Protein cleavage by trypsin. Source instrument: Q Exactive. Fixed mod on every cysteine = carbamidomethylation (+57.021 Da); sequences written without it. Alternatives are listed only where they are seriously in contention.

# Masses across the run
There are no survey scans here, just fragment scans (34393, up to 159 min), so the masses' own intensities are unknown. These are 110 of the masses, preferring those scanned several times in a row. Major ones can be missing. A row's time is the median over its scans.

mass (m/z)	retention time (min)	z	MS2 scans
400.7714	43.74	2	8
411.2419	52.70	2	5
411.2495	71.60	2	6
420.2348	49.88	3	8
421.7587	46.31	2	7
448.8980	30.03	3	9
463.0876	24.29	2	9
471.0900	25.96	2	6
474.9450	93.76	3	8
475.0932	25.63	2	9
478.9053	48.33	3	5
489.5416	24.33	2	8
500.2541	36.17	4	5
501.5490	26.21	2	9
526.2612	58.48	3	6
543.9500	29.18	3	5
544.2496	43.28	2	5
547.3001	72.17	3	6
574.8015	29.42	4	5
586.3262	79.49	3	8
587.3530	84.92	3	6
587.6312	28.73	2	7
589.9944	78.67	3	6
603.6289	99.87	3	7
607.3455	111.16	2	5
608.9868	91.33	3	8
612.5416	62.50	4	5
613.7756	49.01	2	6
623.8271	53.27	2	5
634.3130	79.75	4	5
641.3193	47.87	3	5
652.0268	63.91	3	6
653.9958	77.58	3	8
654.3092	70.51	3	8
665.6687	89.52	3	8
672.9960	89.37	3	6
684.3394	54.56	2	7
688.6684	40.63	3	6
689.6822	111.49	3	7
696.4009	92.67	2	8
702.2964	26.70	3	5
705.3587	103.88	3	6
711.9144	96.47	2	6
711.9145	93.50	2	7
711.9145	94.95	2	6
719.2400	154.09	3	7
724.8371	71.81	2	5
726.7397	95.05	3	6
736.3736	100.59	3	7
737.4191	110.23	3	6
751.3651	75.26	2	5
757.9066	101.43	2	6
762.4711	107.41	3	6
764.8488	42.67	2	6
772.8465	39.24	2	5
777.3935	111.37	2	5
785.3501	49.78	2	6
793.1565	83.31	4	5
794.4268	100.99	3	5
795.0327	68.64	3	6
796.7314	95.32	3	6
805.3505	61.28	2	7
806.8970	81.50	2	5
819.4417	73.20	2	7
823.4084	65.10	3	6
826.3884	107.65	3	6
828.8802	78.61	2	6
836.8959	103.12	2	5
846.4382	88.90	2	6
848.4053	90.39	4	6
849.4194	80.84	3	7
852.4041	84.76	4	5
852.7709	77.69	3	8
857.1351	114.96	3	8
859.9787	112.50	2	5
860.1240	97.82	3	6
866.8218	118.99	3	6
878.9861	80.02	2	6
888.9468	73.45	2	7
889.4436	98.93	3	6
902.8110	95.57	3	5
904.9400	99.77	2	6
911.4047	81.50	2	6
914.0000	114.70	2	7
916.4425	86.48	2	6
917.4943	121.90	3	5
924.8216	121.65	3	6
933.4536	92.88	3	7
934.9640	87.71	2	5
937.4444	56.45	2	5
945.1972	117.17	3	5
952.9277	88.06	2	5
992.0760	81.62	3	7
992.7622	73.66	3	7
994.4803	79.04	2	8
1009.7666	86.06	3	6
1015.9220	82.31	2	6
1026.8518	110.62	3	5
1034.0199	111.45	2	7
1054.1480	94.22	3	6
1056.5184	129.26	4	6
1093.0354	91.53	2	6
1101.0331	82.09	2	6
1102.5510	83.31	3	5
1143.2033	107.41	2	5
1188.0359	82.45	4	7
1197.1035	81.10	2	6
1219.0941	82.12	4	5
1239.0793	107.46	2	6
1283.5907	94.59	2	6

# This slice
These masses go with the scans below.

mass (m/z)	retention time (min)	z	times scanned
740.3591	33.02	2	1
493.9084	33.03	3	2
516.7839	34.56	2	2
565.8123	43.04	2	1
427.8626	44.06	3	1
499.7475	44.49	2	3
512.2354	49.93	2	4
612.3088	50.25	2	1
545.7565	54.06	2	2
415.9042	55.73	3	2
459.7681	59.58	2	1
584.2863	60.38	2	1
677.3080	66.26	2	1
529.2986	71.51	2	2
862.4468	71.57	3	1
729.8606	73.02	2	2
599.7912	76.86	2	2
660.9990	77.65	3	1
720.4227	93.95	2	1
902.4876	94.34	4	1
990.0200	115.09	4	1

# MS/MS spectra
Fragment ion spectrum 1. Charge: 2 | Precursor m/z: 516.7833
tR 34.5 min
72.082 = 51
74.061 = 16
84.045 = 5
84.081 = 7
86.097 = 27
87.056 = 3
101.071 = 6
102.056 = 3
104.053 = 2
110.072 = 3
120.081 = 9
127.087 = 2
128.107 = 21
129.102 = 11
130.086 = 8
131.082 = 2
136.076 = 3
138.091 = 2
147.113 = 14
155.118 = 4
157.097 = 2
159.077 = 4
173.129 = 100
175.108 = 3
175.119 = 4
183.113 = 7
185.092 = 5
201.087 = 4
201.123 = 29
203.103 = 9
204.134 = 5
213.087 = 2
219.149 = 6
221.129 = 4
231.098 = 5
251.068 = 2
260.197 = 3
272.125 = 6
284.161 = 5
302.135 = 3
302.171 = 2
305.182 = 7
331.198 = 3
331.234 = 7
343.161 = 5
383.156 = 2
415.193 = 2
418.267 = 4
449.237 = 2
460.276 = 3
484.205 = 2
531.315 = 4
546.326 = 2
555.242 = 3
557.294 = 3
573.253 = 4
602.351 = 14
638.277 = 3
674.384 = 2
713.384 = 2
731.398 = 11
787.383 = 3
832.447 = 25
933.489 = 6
Fragment ions: 147.113: y1 +K, 260.197: y2 +I, 331.234: y3 +A, 460.276: y4 +E, 531.315: y5 +A, 602.351: y6 +A, 731.398: y7 +E, 832.447: y8 +T, 933.489: y9 +T, 201.123: b2 +VT, 302.171: b3 +T, 129.102: y1-H2O, 130.086: y1-NH3, 713.384: y7-H2O, 183.113: b2-H2O, 284.161: b3-H2O, 173.129: a2, 175.108: internal TT-CO, 185.092: internal TT-H2O, 201.087: internal EA, 203.103: internal TT, 213.087: internal TE-H2O, 231.098: internal TE, 272.125: internal EAA, 302.135: internal TEA, 343.161: internal AAEA, 72.082: immonium V, 74.061: immonium T, 84.045: immonium E-H2O, 84.081: immonium K-NH3, 86.097: immonium L/I, 102.056: immonium E
Leading candidate: VTTEAAEAIK (confidence 99%)

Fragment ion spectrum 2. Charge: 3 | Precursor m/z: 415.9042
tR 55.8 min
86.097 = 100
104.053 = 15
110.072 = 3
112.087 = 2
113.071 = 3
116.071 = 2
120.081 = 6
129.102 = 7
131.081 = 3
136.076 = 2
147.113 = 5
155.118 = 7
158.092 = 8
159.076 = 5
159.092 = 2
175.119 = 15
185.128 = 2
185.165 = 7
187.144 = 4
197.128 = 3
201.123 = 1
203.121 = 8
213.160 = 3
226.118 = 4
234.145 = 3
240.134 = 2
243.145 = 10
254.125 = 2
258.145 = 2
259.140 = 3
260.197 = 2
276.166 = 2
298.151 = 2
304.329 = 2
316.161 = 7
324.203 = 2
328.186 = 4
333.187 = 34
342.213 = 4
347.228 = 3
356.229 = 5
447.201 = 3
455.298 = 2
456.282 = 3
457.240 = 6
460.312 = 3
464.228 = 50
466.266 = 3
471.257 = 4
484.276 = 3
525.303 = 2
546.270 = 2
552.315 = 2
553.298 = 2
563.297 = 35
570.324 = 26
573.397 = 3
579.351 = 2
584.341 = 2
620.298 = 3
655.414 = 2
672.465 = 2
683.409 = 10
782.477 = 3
Fragment ions: 175.119: y1 +R, 276.166: y2 +T, 333.187: y3 +G, 464.228: y4 +M, 563.297: y5 +V, 243.145: b2 +NK, 342.213: b3 +V, 457.240: b4 +D, 570.324: b5 +L, 683.409: b6 +I, 782.477: b7 +V, 158.092: y1-NH3, 259.140: y2-NH3, 316.161: y3-NH3, 447.201: y4-NH3, 546.270: y5-NH3, 226.118: b2-NH3, 113.071: b2-H2O²⁺, 324.203: b3-H2O, 552.315: b5-H2O, 553.298: b5-NH3, 655.414: a6, 131.081: internal GT-CO, 159.076: internal GT, 185.165: internal IV-CO, 213.160: internal IV, 328.186: internal VDL, 456.282: internal KVDL, 86.097: immonium L/I, 104.053: immonium M, 112.087: immonium R-NH3
Leading candidate: NKVDLIVMGTR (confidence 99%)

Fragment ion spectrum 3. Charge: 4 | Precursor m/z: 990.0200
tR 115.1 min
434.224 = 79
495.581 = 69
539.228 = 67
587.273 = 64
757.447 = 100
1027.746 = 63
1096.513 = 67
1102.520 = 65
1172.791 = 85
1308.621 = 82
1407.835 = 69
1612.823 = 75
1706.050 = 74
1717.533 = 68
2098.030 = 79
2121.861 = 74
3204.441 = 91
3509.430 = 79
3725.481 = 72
Fragment ions: 434.224: y4, 757.447: y7 +PLL, 1612.823: y14
Leading candidate: NIQTVQAQVTYTLATPTQEALAEAFEHELPLLGTEK with an M+2 precursor (confidence 60%)

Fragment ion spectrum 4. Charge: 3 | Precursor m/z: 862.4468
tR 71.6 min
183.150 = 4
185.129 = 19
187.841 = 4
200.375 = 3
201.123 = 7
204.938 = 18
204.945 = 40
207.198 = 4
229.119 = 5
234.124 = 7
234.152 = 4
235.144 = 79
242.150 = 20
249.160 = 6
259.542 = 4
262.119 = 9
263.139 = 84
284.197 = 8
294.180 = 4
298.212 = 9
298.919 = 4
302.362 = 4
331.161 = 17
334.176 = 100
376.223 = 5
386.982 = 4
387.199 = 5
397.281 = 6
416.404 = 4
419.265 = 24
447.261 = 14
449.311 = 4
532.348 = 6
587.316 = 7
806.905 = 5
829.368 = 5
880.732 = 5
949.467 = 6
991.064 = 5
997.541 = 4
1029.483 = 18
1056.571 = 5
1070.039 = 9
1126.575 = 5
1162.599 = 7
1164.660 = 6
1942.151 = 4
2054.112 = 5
Fragment ions: 387.199: y3 +PDR, 587.316: y5 +SL, 1029.483: y9, 949.467: y17²⁺, 1070.039: y19²⁺ +LQ, 1126.575: y20²⁺ +L, 263.139: b2 +YV, 334.176: b3 +A, 447.261: b4 +L, 235.144: a2, 419.265: a4, 185.129: internal AL, 201.123: internal SL, 242.150: internal LQ, 284.197: internal VAL, 298.212: internal ALL, 397.281: internal VALL
Leading candidate: YVALLQANTPESLRPSEESLPDR (confidence 90%)

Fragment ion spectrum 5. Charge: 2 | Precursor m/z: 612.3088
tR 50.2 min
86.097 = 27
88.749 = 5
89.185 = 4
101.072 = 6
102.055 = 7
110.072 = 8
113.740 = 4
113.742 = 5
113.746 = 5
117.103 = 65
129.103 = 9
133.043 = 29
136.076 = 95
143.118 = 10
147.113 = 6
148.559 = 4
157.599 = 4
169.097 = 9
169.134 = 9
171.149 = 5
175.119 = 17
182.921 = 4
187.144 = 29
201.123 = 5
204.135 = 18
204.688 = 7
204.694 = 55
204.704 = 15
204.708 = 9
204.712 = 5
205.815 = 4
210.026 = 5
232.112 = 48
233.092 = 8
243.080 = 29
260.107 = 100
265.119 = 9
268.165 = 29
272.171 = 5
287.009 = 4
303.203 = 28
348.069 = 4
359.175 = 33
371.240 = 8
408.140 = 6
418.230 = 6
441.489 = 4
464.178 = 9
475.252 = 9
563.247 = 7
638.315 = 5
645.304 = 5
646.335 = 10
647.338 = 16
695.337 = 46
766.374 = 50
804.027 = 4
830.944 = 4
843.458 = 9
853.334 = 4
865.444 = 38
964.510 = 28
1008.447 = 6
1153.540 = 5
Fragment ions: 147.113: y1 +K, 204.135: y2 +G, 303.203: y3 +V, 418.230: y4 +D, 475.252: y5 +G, 638.315: y6 +Y, 695.337: y7 +G, 766.374: y8 +A, 865.444: y9 +V, 964.510: y10 +V, 260.107: b2 +VC, 359.175: b3 +V, 129.103: y1-H2O, 232.112: a2, 133.043: immonium C(cam), 136.076: immonium Y
Leading candidate: VCVVAGYGDVGK (confidence 99%)

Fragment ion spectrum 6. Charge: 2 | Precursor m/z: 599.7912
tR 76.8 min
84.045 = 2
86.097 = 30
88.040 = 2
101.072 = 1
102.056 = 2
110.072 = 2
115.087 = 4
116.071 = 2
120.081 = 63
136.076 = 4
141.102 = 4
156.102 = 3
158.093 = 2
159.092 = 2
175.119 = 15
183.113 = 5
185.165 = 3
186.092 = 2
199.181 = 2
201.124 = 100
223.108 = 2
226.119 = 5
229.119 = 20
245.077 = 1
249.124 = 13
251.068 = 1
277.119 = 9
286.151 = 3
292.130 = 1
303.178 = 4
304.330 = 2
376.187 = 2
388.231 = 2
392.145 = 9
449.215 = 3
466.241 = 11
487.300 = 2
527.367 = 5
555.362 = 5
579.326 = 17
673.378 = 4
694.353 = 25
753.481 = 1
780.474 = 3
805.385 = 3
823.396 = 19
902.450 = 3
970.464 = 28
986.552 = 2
Fragment ions: 175.119: y1 +R, 303.178: y2 +Q, 466.241: y3 +Y, 579.326: y4 +I, 694.353: y5 +D, 823.396: y6 +E, 970.464: y7 +F, 229.119: b2 +DI, 376.187: b3 +F, 158.093: y1-NH3, 286.151: y2-NH3, 449.215: y3-NH3, 805.385: y6-H2O, 88.040: a1, 201.124: a2, 245.077: internal ED, 249.124: internal FE-CO, 277.119: internal FE, 292.130: internal YQ, 392.145: internal FED, 84.045: immonium E-H2O, 86.097: immonium L/I, 101.072: immonium Q, 102.056: immonium E, 120.081: immonium F, 136.076: immonium Y
Leading candidate: DIFEDIYQR (confidence 99%)

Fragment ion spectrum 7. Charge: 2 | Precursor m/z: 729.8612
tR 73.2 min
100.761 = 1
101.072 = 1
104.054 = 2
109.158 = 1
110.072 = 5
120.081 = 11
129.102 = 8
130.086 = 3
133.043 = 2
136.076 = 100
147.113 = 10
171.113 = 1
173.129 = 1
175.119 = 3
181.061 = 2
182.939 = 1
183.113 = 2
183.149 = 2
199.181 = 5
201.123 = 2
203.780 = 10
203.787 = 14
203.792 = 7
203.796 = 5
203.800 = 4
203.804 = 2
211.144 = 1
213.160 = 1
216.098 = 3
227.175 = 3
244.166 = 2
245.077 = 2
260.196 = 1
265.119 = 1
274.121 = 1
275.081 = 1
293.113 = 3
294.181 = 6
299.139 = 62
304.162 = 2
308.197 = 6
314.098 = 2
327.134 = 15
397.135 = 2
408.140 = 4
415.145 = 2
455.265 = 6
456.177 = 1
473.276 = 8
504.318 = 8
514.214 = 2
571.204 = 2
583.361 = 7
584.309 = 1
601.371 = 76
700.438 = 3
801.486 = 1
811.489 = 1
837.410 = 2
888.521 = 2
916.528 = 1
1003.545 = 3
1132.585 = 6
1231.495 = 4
Fragment ions: 147.113: y1 +K, 294.181: y2 +F, 504.318: y4 +PL, 601.371: y5 +P, 700.438: y6 +V, 801.486: y7 +T, 888.521: y8 +S, 1003.545: y9 +D, 1132.585: y10 +E, 327.134: b2 +YY, 456.177: b3 +E, 571.204: b4 +D, 129.102: y1-H2O, 130.086: y1-NH3, 299.139: a2, 173.129: internal TV-CO, 183.113: internal TV-H2O, 183.149: internal PL-CO, 201.123: internal TV, 211.144: internal PL, 245.077: internal ED, 265.119: internal YE-CO, 293.113: internal YE, 308.197: internal PPL, 408.140: internal YED, 455.265: internal PPLF, 120.081: immonium F, 136.076: immonium Y
Leading candidate: YYEDSTVPPLFK (confidence 99%)

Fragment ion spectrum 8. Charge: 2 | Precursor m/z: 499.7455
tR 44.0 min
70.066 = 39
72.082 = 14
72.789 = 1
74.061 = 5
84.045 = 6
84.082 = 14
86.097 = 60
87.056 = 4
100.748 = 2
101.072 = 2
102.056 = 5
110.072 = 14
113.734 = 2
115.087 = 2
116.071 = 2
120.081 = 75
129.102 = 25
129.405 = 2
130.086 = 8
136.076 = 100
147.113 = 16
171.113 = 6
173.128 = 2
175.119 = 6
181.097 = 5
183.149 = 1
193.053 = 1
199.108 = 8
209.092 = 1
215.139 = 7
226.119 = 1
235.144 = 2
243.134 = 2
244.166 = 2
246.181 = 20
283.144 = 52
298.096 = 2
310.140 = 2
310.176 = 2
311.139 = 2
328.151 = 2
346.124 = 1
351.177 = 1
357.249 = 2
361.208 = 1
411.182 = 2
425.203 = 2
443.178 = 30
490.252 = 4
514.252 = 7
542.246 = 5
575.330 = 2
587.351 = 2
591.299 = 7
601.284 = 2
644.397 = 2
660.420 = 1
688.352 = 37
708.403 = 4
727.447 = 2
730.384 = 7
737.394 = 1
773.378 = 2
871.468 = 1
Fragment ions: 147.113: y1 +K, 246.181: y2 +V, 361.208: y3 +D, 490.252: y4 +E, 591.299: y5 +T, 688.352: y6 +P, 311.139: b2 +FY, 129.102: y1-H2O, 130.086: y1-NH3, 283.144: a2, 171.113: internal PT-CO, 181.097: internal PT-H2O, 199.108: internal PT, 310.140: internal PTE-H2O, 328.151: internal PTE, 346.124: internal TED, 443.178: internal PTED, 542.246: internal PTEDV, 70.066: immonium P, 72.082: immonium V, 74.061: immonium T, 84.045: immonium E-H2O, 84.082: immonium K-NH3, 102.056: immonium E, 120.081: immonium F, 136.076: immonium Y
Leading candidate: FYPTEDVK (confidence 99%)

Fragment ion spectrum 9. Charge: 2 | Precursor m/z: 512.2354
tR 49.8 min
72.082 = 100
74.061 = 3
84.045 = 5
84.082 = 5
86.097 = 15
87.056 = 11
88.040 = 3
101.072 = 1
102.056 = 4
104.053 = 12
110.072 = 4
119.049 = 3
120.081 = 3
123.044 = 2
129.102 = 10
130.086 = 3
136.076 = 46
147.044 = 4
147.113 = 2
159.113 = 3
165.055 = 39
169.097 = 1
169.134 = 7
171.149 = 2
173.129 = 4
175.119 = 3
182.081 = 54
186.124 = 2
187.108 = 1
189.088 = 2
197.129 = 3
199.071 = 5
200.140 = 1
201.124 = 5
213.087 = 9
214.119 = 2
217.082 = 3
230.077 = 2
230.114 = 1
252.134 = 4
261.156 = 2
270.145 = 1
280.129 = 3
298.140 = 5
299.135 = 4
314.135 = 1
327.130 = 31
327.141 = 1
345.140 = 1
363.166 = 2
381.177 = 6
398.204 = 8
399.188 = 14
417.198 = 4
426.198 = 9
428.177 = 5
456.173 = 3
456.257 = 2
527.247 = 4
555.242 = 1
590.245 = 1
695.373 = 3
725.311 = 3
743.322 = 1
Fragment ions: 182.081: y1 +Y, 217.082: b2 +ES, 417.198: b4 +VT, 743.322: b7 +PDN, 590.245: y5-NH3, 199.071: b2-H2O, 298.140: b3-H2O, 399.188: b4-H2O, 725.311: b7-H2O, 102.056: a1, 189.088: a2, 159.113: internal SV-CO, 169.097: internal SV-H2O, 173.129: internal VT-CO, 186.124: internal NV-CO, 187.108: internal SV, 201.124: internal VT, 213.087: internal PD, 214.119: internal NV, 230.077: internal DN, 314.135: internal TPD, 327.130: internal PDN, 426.198: internal PDNV, 428.177: internal TPDN, 72.082: immonium V, 74.061: immonium T, 84.045: immonium E-H2O, 87.056: immonium N, 88.040: immonium D, 136.076: immonium Y
Leading candidate: ESVTPDNVY (confidence 98%)

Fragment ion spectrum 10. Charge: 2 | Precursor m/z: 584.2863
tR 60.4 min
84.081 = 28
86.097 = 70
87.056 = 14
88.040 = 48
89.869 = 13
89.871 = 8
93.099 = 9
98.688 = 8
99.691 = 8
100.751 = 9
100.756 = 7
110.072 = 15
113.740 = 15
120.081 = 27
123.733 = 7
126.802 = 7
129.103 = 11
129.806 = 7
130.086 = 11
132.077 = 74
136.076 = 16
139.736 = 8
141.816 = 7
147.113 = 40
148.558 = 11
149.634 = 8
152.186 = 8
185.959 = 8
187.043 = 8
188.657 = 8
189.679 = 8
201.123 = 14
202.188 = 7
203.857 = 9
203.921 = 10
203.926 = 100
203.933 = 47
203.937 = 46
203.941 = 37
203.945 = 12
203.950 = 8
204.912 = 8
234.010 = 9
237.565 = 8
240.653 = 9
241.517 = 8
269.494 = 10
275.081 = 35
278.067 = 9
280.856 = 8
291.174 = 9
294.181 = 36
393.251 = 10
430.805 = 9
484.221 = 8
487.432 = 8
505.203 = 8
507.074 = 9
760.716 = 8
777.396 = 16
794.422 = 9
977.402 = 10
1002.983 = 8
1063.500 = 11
Fragment ions: 147.113: y1 +K, 294.181: y2 +F, 393.251: y3 +V, 794.422: y6 +QCL, 275.081: b2 +NC, 129.103: y1-H2O, 130.086: y1-NH3, 777.396: y6-NH3, 87.056: a1, 84.081: immonium K-NH3, 86.097: immonium L/I, 120.081: immonium F
Leading candidate: NCVQCLVFK (confidence 75%)

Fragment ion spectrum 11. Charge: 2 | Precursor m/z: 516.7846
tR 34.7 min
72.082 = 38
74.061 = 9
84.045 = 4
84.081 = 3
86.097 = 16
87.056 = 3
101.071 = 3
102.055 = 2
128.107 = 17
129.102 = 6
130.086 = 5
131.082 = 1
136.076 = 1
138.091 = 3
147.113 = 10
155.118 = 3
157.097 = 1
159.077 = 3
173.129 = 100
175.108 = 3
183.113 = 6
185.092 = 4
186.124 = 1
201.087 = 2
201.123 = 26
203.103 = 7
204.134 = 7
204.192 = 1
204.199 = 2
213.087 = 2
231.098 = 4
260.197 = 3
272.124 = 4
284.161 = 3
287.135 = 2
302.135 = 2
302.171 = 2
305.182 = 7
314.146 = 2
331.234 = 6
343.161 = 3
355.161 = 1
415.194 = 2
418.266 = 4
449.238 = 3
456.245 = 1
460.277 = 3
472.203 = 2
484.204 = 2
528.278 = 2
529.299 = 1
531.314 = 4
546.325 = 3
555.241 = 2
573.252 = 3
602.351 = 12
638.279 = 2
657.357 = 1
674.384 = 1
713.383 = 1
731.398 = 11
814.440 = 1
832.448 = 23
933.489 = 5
Same precursor as scan 1 and at about the same time. The peaks in common include that scan's y2, y3, y4, y5, y6, y7, y8 and y9.
Fragment ions: 147.113: y1 +K, 260.197: y2 +I, 331.234: y3 +A, 460.277: y4 +E, 531.314: y5 +A, 602.351: y6 +A, 731.398: y7 +E, 832.448: y8 +T, 933.489: y9 +T, 201.123: b2 +VT, 302.171: b3 +T, 129.102: y1-H2O, 130.086: y1-NH3, 713.383: y7-H2O, 183.113: b2-H2O, 284.161: b3-H2O, 173.129: a2, 175.108: internal TT-CO, 185.092: internal TT-H2O, 201.087: internal EA, 203.103: internal TT, 213.087: internal TE-H2O, 231.098: internal TE, 272.124: internal EAA, 302.135: internal TEA, 343.161: internal AAEA, 72.082: immonium V, 74.061: immonium T, 84.045: immonium E-H2O, 84.081: immonium K-NH3, 86.097: immonium L/I, 102.055: immonium E
Leading candidate: VTTEAAEAIK (confidence 99%)

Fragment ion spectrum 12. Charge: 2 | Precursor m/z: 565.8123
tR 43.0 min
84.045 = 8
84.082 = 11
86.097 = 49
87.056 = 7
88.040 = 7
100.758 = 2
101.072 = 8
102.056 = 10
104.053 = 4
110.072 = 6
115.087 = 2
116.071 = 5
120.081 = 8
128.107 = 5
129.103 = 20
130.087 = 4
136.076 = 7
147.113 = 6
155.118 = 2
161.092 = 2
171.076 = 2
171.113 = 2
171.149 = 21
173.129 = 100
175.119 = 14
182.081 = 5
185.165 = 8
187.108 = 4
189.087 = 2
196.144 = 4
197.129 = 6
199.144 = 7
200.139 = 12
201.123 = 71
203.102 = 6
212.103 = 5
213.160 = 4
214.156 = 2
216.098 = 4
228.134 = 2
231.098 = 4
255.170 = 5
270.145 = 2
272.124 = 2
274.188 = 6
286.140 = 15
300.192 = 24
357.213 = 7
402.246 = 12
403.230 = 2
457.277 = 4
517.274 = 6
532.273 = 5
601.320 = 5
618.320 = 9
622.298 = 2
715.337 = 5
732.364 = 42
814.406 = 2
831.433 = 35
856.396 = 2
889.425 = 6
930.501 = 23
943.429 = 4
Fragment ions: 175.119: y1 +R, 274.188: y2 +V, 402.246: y3 +Q, 517.274: y4 +D, 618.320: y5 +T, 732.364: y6 +N, 831.433: y7 +V, 930.501: y8 +V, 201.123: b2 +SI, 300.192: b3 +V, 715.337: y6-NH3, 814.406: y7-NH3, 173.129: a2, 171.149: internal VV-CO, 185.165: internal IV-CO, 199.144: internal VV, 200.139: internal QV-CO, 213.160: internal IV, 216.098: internal NT, 228.134: internal QV, 84.045: immonium Q-NH3, 86.097: immonium L/I, 87.056: immonium N, 88.040: immonium D, 101.072: immonium Q
Leading candidate: SIVVNTDQVR (confidence 99%)

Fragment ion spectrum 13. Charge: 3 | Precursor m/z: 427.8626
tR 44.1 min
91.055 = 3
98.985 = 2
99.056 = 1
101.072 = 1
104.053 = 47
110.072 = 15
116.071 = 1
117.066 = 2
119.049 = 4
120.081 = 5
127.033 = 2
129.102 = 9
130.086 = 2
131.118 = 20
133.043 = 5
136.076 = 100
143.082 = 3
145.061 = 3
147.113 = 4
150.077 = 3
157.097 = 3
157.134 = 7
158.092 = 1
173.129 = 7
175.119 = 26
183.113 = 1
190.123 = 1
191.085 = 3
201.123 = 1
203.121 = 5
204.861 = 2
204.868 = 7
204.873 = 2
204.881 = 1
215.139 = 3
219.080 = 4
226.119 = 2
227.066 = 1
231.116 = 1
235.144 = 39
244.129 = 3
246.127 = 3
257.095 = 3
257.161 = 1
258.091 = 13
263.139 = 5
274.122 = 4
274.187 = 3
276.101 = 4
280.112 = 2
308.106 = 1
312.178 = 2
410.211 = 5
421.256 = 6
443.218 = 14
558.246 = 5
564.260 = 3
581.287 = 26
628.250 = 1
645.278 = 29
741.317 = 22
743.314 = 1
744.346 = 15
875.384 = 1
Fragment ions: 175.119: y1 +R, 312.178: y2 +H, 443.218: y3 +M, 558.246: y4 +D, 645.278: y5 +S, 744.346: y6 +V, 875.384: y7 +M, 263.139: b2 +YV, 158.092: y1-NH3, 628.250: y5-NH3, 235.144: a2, 117.066: internal GS-CO, 129.102: internal VG-CO, 145.061: internal GS, 157.097: internal VG, 191.085: internal SM-CO, 203.121: internal MV-CO, 219.080: internal SM, 226.119: internal VGS-H2O, 231.116: internal MV, 244.129: internal VGS, 258.091: internal GSM-H2O, 276.101: internal GSM, 104.053: immonium M, 110.072: immonium H, 136.076: immonium Y
Leading candidate: YVGSMVSDMHR (confidence 99%)

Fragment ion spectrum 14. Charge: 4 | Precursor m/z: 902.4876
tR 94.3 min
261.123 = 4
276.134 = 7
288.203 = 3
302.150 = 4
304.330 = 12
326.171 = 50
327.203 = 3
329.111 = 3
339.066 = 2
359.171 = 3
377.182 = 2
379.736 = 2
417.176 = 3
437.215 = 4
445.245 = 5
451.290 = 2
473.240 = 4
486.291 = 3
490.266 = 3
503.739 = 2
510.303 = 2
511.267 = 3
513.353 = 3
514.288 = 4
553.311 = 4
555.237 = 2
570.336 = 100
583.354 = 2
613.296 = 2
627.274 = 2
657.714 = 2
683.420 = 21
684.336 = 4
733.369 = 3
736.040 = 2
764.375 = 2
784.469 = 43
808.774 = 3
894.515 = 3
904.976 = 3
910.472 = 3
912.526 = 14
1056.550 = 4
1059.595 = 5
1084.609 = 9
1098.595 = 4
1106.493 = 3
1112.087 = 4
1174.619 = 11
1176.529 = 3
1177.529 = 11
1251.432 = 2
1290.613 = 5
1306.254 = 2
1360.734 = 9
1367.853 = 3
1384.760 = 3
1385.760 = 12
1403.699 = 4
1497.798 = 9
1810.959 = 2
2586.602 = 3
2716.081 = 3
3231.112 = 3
Fragment ions: 288.203: y2 +LR, 570.336: y5 +PGQ, 683.420: y6 +L, 784.469: y7 +T, 912.526: y8 +Q, 1059.595: y9 +F, 1174.619: y10 +D, 1384.760: y12 +PL, 261.123: b2 +YP, 511.267: b4 +IH, 910.472: b8, 1360.734: b12, 1497.798: b13 +H, 904.976: b16²⁺ +PVD, 1112.087: b20²⁺, 553.311: y5-NH3, 894.515: y8-H2O, 276.134: internal FQ, 302.150: internal PFG, 326.171: internal PLD, 359.171: internal FQT-H2O, 377.182: internal FQT, 417.176: internal DPFG, 473.240: internal PLDF, 490.266: internal FQTL, 613.296: internal PVDPFG
Leading candidate: YPIHTGLQHTVIHPVDPFGLPLDFQTLPGQLR (confidence 90%)

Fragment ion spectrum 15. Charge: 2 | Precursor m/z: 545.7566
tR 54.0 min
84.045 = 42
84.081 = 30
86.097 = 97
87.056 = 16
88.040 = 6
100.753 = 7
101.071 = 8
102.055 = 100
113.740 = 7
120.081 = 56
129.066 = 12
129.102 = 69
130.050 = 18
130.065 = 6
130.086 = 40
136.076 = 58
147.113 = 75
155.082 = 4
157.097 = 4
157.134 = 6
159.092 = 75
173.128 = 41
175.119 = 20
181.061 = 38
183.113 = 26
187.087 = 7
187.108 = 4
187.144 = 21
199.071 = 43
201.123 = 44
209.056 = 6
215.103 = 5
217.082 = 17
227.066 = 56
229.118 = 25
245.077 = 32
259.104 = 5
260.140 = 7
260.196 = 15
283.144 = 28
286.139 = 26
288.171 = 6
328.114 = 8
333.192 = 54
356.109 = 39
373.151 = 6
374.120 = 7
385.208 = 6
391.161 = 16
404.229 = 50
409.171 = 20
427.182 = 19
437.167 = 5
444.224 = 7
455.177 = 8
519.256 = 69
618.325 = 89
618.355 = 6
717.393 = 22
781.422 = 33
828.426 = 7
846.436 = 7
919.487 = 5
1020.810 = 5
Fragment ions: 147.113: y1 +K, 333.192: y2 +W, 404.229: y3 +A, 519.256: y4 +D, 618.325: y5 +V, 717.393: y6 +V, 846.436: y7 +E, 245.077: b2 +ED, 374.120: b3 +E, 129.102: y1-H2O, 130.086: y1-NH3, 828.426: y7-H2O, 227.066: b2-H2O, 356.109: b3-H2O, 455.177: b4-H2O, 102.055: a1, 217.082: a2, 187.108: internal VD-CO, 201.123: internal EV-CO, 215.103: internal VD, 229.118: internal EV, 286.139: internal VDA, 373.151: internal DAW, 385.208: internal VVDA, 84.045: immonium E-H2O, 84.081: immonium K-NH3, 88.040: immonium D, 159.092: immonium W
Leading candidate: EDEVVDAWK (confidence 99%)

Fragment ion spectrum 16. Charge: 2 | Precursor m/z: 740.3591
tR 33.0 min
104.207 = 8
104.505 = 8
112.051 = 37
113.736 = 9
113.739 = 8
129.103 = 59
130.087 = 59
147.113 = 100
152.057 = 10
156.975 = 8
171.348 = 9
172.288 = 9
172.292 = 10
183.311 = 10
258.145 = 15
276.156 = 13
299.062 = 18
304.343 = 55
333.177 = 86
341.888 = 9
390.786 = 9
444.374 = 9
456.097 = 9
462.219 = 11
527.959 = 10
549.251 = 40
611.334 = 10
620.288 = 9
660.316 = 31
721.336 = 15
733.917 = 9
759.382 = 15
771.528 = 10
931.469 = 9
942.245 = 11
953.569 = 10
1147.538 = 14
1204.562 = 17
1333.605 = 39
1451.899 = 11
Fragment ions: 147.113: y1 +K, 276.156: y2 +E, 333.177: y3 +G, 462.219: y4 +E, 549.251: y5 +S, 620.288: y6 +A, 721.336: y7 +T, 660.316: b6, 759.382: b7 +V, 931.469: b9 +TA, 1147.538: b11 +SE, 1204.562: b12 +G, 1333.605: b13 +E, 129.103: y1-H2O, 130.087: y1-NH3, 258.145: y2-H2O
Leading candidate: RDGTMVVTASEGEK (confidence 99%)

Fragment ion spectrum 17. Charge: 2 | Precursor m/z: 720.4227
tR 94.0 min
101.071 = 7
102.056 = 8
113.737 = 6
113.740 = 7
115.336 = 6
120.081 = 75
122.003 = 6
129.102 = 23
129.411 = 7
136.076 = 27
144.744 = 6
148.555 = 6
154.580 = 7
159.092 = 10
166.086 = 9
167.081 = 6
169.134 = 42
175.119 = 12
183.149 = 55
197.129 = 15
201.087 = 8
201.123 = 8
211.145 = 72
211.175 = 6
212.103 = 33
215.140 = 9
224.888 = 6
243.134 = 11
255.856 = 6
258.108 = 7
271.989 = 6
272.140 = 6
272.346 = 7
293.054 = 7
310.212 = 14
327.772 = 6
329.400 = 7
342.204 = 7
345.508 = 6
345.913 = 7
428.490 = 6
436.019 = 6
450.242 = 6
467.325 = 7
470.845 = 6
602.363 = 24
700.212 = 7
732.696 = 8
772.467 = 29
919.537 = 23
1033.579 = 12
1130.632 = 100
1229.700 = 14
Fragment ions: 175.119: y1 +R, 602.363: y5, 772.467: y7 +GI, 919.537: y8 +F, 1033.579: y9 +N, 1130.632: y10 +P, 1229.700: y11 +V, 211.145: b2 +IP, 310.212: b3 +V, 183.149: a2, 169.134: internal PV-CO, 197.129: internal PV, 201.123: internal LS, 212.103: internal PN, 120.081: immonium F
Leading candidate: IPVPNFGILSNIR (confidence 99%)

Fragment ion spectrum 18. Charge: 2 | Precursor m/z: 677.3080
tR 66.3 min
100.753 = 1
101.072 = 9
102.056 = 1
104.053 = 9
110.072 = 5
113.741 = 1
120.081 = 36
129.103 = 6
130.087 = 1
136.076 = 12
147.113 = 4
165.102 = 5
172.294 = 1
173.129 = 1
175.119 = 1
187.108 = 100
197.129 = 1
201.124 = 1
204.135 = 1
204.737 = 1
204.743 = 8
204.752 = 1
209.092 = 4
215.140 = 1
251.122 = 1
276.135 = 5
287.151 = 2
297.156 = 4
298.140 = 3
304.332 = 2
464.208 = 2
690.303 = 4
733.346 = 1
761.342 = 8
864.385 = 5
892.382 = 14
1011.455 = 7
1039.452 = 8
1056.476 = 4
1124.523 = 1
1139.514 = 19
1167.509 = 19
Fragment ions: 187.108: y2 +PA, 464.208: b3 +FRC, 690.303: b5 +PE, 761.342: b6 +A, 892.382: b7 +M, 1039.452: b8 +F, 1167.509: b9 +Q, 297.156: y3-H2O, 298.140: y3-NH3, 287.151: b2-NH3, 733.346: a6, 864.385: a7, 1011.455: a8, 1139.514: a9, 276.135: internal FQ, 101.072: immonium Q, 102.056: immonium E, 104.053: immonium M, 120.081: immonium F
Leading candidate: FRCPEAMFQPA (confidence 99%)

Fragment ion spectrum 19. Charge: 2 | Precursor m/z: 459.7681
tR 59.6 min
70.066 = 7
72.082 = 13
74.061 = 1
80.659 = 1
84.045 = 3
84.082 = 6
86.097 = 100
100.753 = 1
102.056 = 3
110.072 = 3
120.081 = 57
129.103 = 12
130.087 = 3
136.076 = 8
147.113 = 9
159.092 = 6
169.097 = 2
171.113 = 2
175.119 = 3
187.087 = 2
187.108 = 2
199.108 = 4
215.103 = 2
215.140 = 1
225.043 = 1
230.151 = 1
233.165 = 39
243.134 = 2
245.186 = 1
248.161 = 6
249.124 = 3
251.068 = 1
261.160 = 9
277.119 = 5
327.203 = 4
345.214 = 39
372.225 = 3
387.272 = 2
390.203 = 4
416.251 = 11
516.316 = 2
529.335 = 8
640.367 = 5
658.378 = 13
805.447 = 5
Fragment ions: 147.113: y1 +K, 248.161: y2 +T, 345.214: y3 +P, 416.251: y4 +A, 529.335: y5 +L, 658.378: y6 +E, 805.447: y7 +F, 261.160: b2 +LF, 390.203: b3 +E, 129.103: y1-H2O, 130.087: y1-NH3, 230.151: y2-H2O, 327.203: y3-H2O, 640.367: y6-H2O, 233.165: a2, 169.097: internal AP, 171.113: internal PT-CO, 199.108: internal PT, 215.140: internal EL-CO, 243.134: internal EL, 249.124: internal FE-CO, 277.119: internal FE, 70.066: immonium P, 74.061: immonium T, 84.045: immonium E-H2O, 84.082: immonium K-NH3, 86.097: immonium L/I, 102.056: immonium E, 120.081: immonium F
Leading candidate: LFELAPTK (confidence 99%)

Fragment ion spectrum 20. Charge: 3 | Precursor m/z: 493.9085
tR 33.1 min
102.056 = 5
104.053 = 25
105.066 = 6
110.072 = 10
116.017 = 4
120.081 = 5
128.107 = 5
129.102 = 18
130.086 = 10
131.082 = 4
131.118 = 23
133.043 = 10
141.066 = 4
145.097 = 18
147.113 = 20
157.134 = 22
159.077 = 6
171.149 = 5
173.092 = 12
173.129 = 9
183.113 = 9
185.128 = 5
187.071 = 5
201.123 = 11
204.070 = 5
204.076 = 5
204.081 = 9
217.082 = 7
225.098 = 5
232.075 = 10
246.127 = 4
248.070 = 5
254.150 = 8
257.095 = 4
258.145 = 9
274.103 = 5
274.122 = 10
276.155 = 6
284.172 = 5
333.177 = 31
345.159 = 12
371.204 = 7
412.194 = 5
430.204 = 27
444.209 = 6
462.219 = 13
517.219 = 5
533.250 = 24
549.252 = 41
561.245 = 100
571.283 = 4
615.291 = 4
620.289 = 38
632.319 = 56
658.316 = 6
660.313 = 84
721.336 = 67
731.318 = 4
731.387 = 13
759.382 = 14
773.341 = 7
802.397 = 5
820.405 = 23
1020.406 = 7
Same neutral mass as scan 16, in a different charge state and at about the same time. Shared peaks include that scan's b7, y1, y2, y3, y4, y5, y6 and y7.
Fragment ions: 147.113: y1 +K, 276.155: y2 +E, 333.177: y3 +G, 462.219: y4 +E, 549.252: y5 +S, 620.289: y6 +A, 721.336: y7 +T, 820.405: y8 +V, 430.204: b4, 561.245: b5 +M, 660.313: b6 +V, 759.382: b7 +V, 129.102: y1-H2O, 130.086: y1-NH3, 258.145: y2-H2O, 444.209: y4-H2O, 802.397: y8-H2O, 412.194: b4-H2O, 533.250: a5, 632.319: a6, 731.387: a7, 131.082: internal GT-CO, 141.066: internal GT-H2O, 145.097: internal TA-CO, 159.077: internal GT, 173.092: internal TA, 173.129: internal VT-CO, 183.113: internal VT-H2O, 187.071: internal EG, 201.123: internal VT, 217.082: internal SE, 274.103: internal DGT, 102.056: immonium E, 104.053: immonium M
Leading candidate: RDGTMVVTASEGEK (confidence 99%)
Probable co-eluting peptide: LCALSCDSAESHK, 3+, precursor 493.22. Ions: 274.122: b2, 284.172: y2, 345.159: b3, 371.204: y3, 571.283: y5, 658.316: y6, 773.341: y7, 1020.406: y9

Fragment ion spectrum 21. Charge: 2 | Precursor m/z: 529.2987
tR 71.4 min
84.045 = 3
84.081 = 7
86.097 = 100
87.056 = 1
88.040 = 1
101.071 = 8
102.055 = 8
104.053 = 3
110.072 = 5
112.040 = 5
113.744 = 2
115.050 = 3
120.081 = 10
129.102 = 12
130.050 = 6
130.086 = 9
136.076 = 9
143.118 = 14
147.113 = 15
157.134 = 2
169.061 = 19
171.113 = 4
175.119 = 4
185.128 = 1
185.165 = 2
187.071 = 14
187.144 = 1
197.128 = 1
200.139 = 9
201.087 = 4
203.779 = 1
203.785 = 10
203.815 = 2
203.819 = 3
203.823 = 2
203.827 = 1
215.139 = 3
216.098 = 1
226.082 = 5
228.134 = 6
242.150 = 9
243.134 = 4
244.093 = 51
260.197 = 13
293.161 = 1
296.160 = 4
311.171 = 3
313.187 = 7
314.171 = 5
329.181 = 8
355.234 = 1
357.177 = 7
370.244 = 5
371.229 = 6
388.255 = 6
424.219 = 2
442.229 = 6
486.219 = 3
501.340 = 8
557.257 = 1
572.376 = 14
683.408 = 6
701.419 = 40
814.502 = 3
Fragment ions: 147.113: y1 +K, 260.197: y2 +L, 388.255: y3 +Q, 501.340: y4 +L, 572.376: y5 +A, 701.419: y6 +E, 814.502: y7 +I, 130.050: b1 +[+42.0106]-S, 187.071: b2 +G, 244.093: b3 +G, 357.177: b4 +I, 486.219: b5 +E, 557.257: b6 +A, 129.102: y1-H2O, 130.086: y1-NH3, 370.244: y3-H2O, 371.229: y3-NH3, 683.408: y6-H2O, 169.061: b2-H2O, 226.082: b3-H2O, 102.055: a1, 216.098: a3, 329.181: a4, 87.056: internal GG-CO, 115.050: internal GG, 143.118: internal GI-CO, 157.134: internal AL-CO, 171.113: internal GI, 185.128: internal AL, 201.087: internal EA, 215.139: internal IE-CO, 228.134: internal GGI, 242.150: internal LQ, 243.134: internal IE, 296.160: internal IEA-H2O, 313.187: internal ALQ, 314.171: internal IEA, 355.234: internal LQL, 442.229: internal EALQ, 84.045: immonium E-H2O, 84.081: immonium K-NH3, 86.097: immonium L/I, 101.071: immonium Q
Leading candidate: [+42.0106]-SGGIEALQLK (confidence 99%)

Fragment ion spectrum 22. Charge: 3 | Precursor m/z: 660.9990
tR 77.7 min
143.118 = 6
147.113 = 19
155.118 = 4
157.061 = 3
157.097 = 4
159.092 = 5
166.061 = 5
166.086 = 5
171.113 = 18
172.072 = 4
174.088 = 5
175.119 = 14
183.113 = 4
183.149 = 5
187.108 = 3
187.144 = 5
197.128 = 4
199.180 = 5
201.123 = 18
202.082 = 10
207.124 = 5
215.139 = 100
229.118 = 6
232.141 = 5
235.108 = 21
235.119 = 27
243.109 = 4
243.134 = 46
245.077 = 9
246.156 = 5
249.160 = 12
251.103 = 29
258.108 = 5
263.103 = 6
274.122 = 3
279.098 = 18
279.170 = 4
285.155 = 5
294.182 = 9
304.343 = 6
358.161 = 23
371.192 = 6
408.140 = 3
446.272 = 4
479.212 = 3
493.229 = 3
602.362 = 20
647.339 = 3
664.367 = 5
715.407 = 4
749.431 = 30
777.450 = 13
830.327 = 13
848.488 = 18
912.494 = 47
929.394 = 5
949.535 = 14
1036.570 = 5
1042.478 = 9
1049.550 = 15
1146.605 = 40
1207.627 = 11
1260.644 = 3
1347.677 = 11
Fragment ions: 175.119: y1 +R, 232.141: y2 +G, 446.272: y4 +TI, 602.362: y6 +GV, 749.431: y7 +F, 912.494: y8 +Y, 1049.550: y9 +H, 1146.605: y10 +P, 1260.644: y11 +N, 1347.677: y12 +S, 243.134: b2 +LE, 358.161: b3 +D, 215.139: a2, 143.118: internal IG-CO, 157.097: internal GV, 171.113: internal IG, 174.088: internal SN-CO, 183.113: internal LS-H2O, 201.123: internal LS, 202.082: internal SN, 207.124: internal PH-CO, 235.119: internal PH, 245.077: internal ED, 251.103: internal DY-CO, 279.098: internal DY, 408.140: internal EDY, 479.212: internal DYLS
Leading candidate: LEDYLSNPHYFGVTIGR (confidence 99%)

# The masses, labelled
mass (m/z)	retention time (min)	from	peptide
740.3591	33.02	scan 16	RDGTMVVTASEGEK
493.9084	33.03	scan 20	RDGTMVVTASEGEK
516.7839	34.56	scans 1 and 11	VTTEAAEAIK
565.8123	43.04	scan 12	SIVVNTDQVR
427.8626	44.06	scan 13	YVGSMVSDMHR
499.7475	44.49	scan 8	FYPTEDVK
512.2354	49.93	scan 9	ESVTPDNVY
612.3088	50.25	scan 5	VCVVAGYGDVGK
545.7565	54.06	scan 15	EDEVVDAWK
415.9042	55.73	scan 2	NKVDLIVMGTR
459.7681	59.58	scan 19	LFELAPTK
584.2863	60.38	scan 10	NCVQCLVFK (uncertain)
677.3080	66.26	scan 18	FRCPEAMFQPA
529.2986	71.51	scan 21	[+42.0106]-SGGIEALQLK
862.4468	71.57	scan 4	YVALLQANTPESLRPSEESLPDR
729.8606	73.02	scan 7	YYEDSTVPPLFK
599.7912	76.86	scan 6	DIFEDIYQR
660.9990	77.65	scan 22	LEDYLSNPHYFGVTIGR
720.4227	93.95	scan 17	IPVPNFGILSNIR
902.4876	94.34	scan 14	YPIHTGLQHTVIHPVDPFGLPLDFQTLPGQLR
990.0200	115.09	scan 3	NIQTVQAQVTYTLATPTQEALAEAFEHELPLLGTEK with an M+2 precursor (uncertain)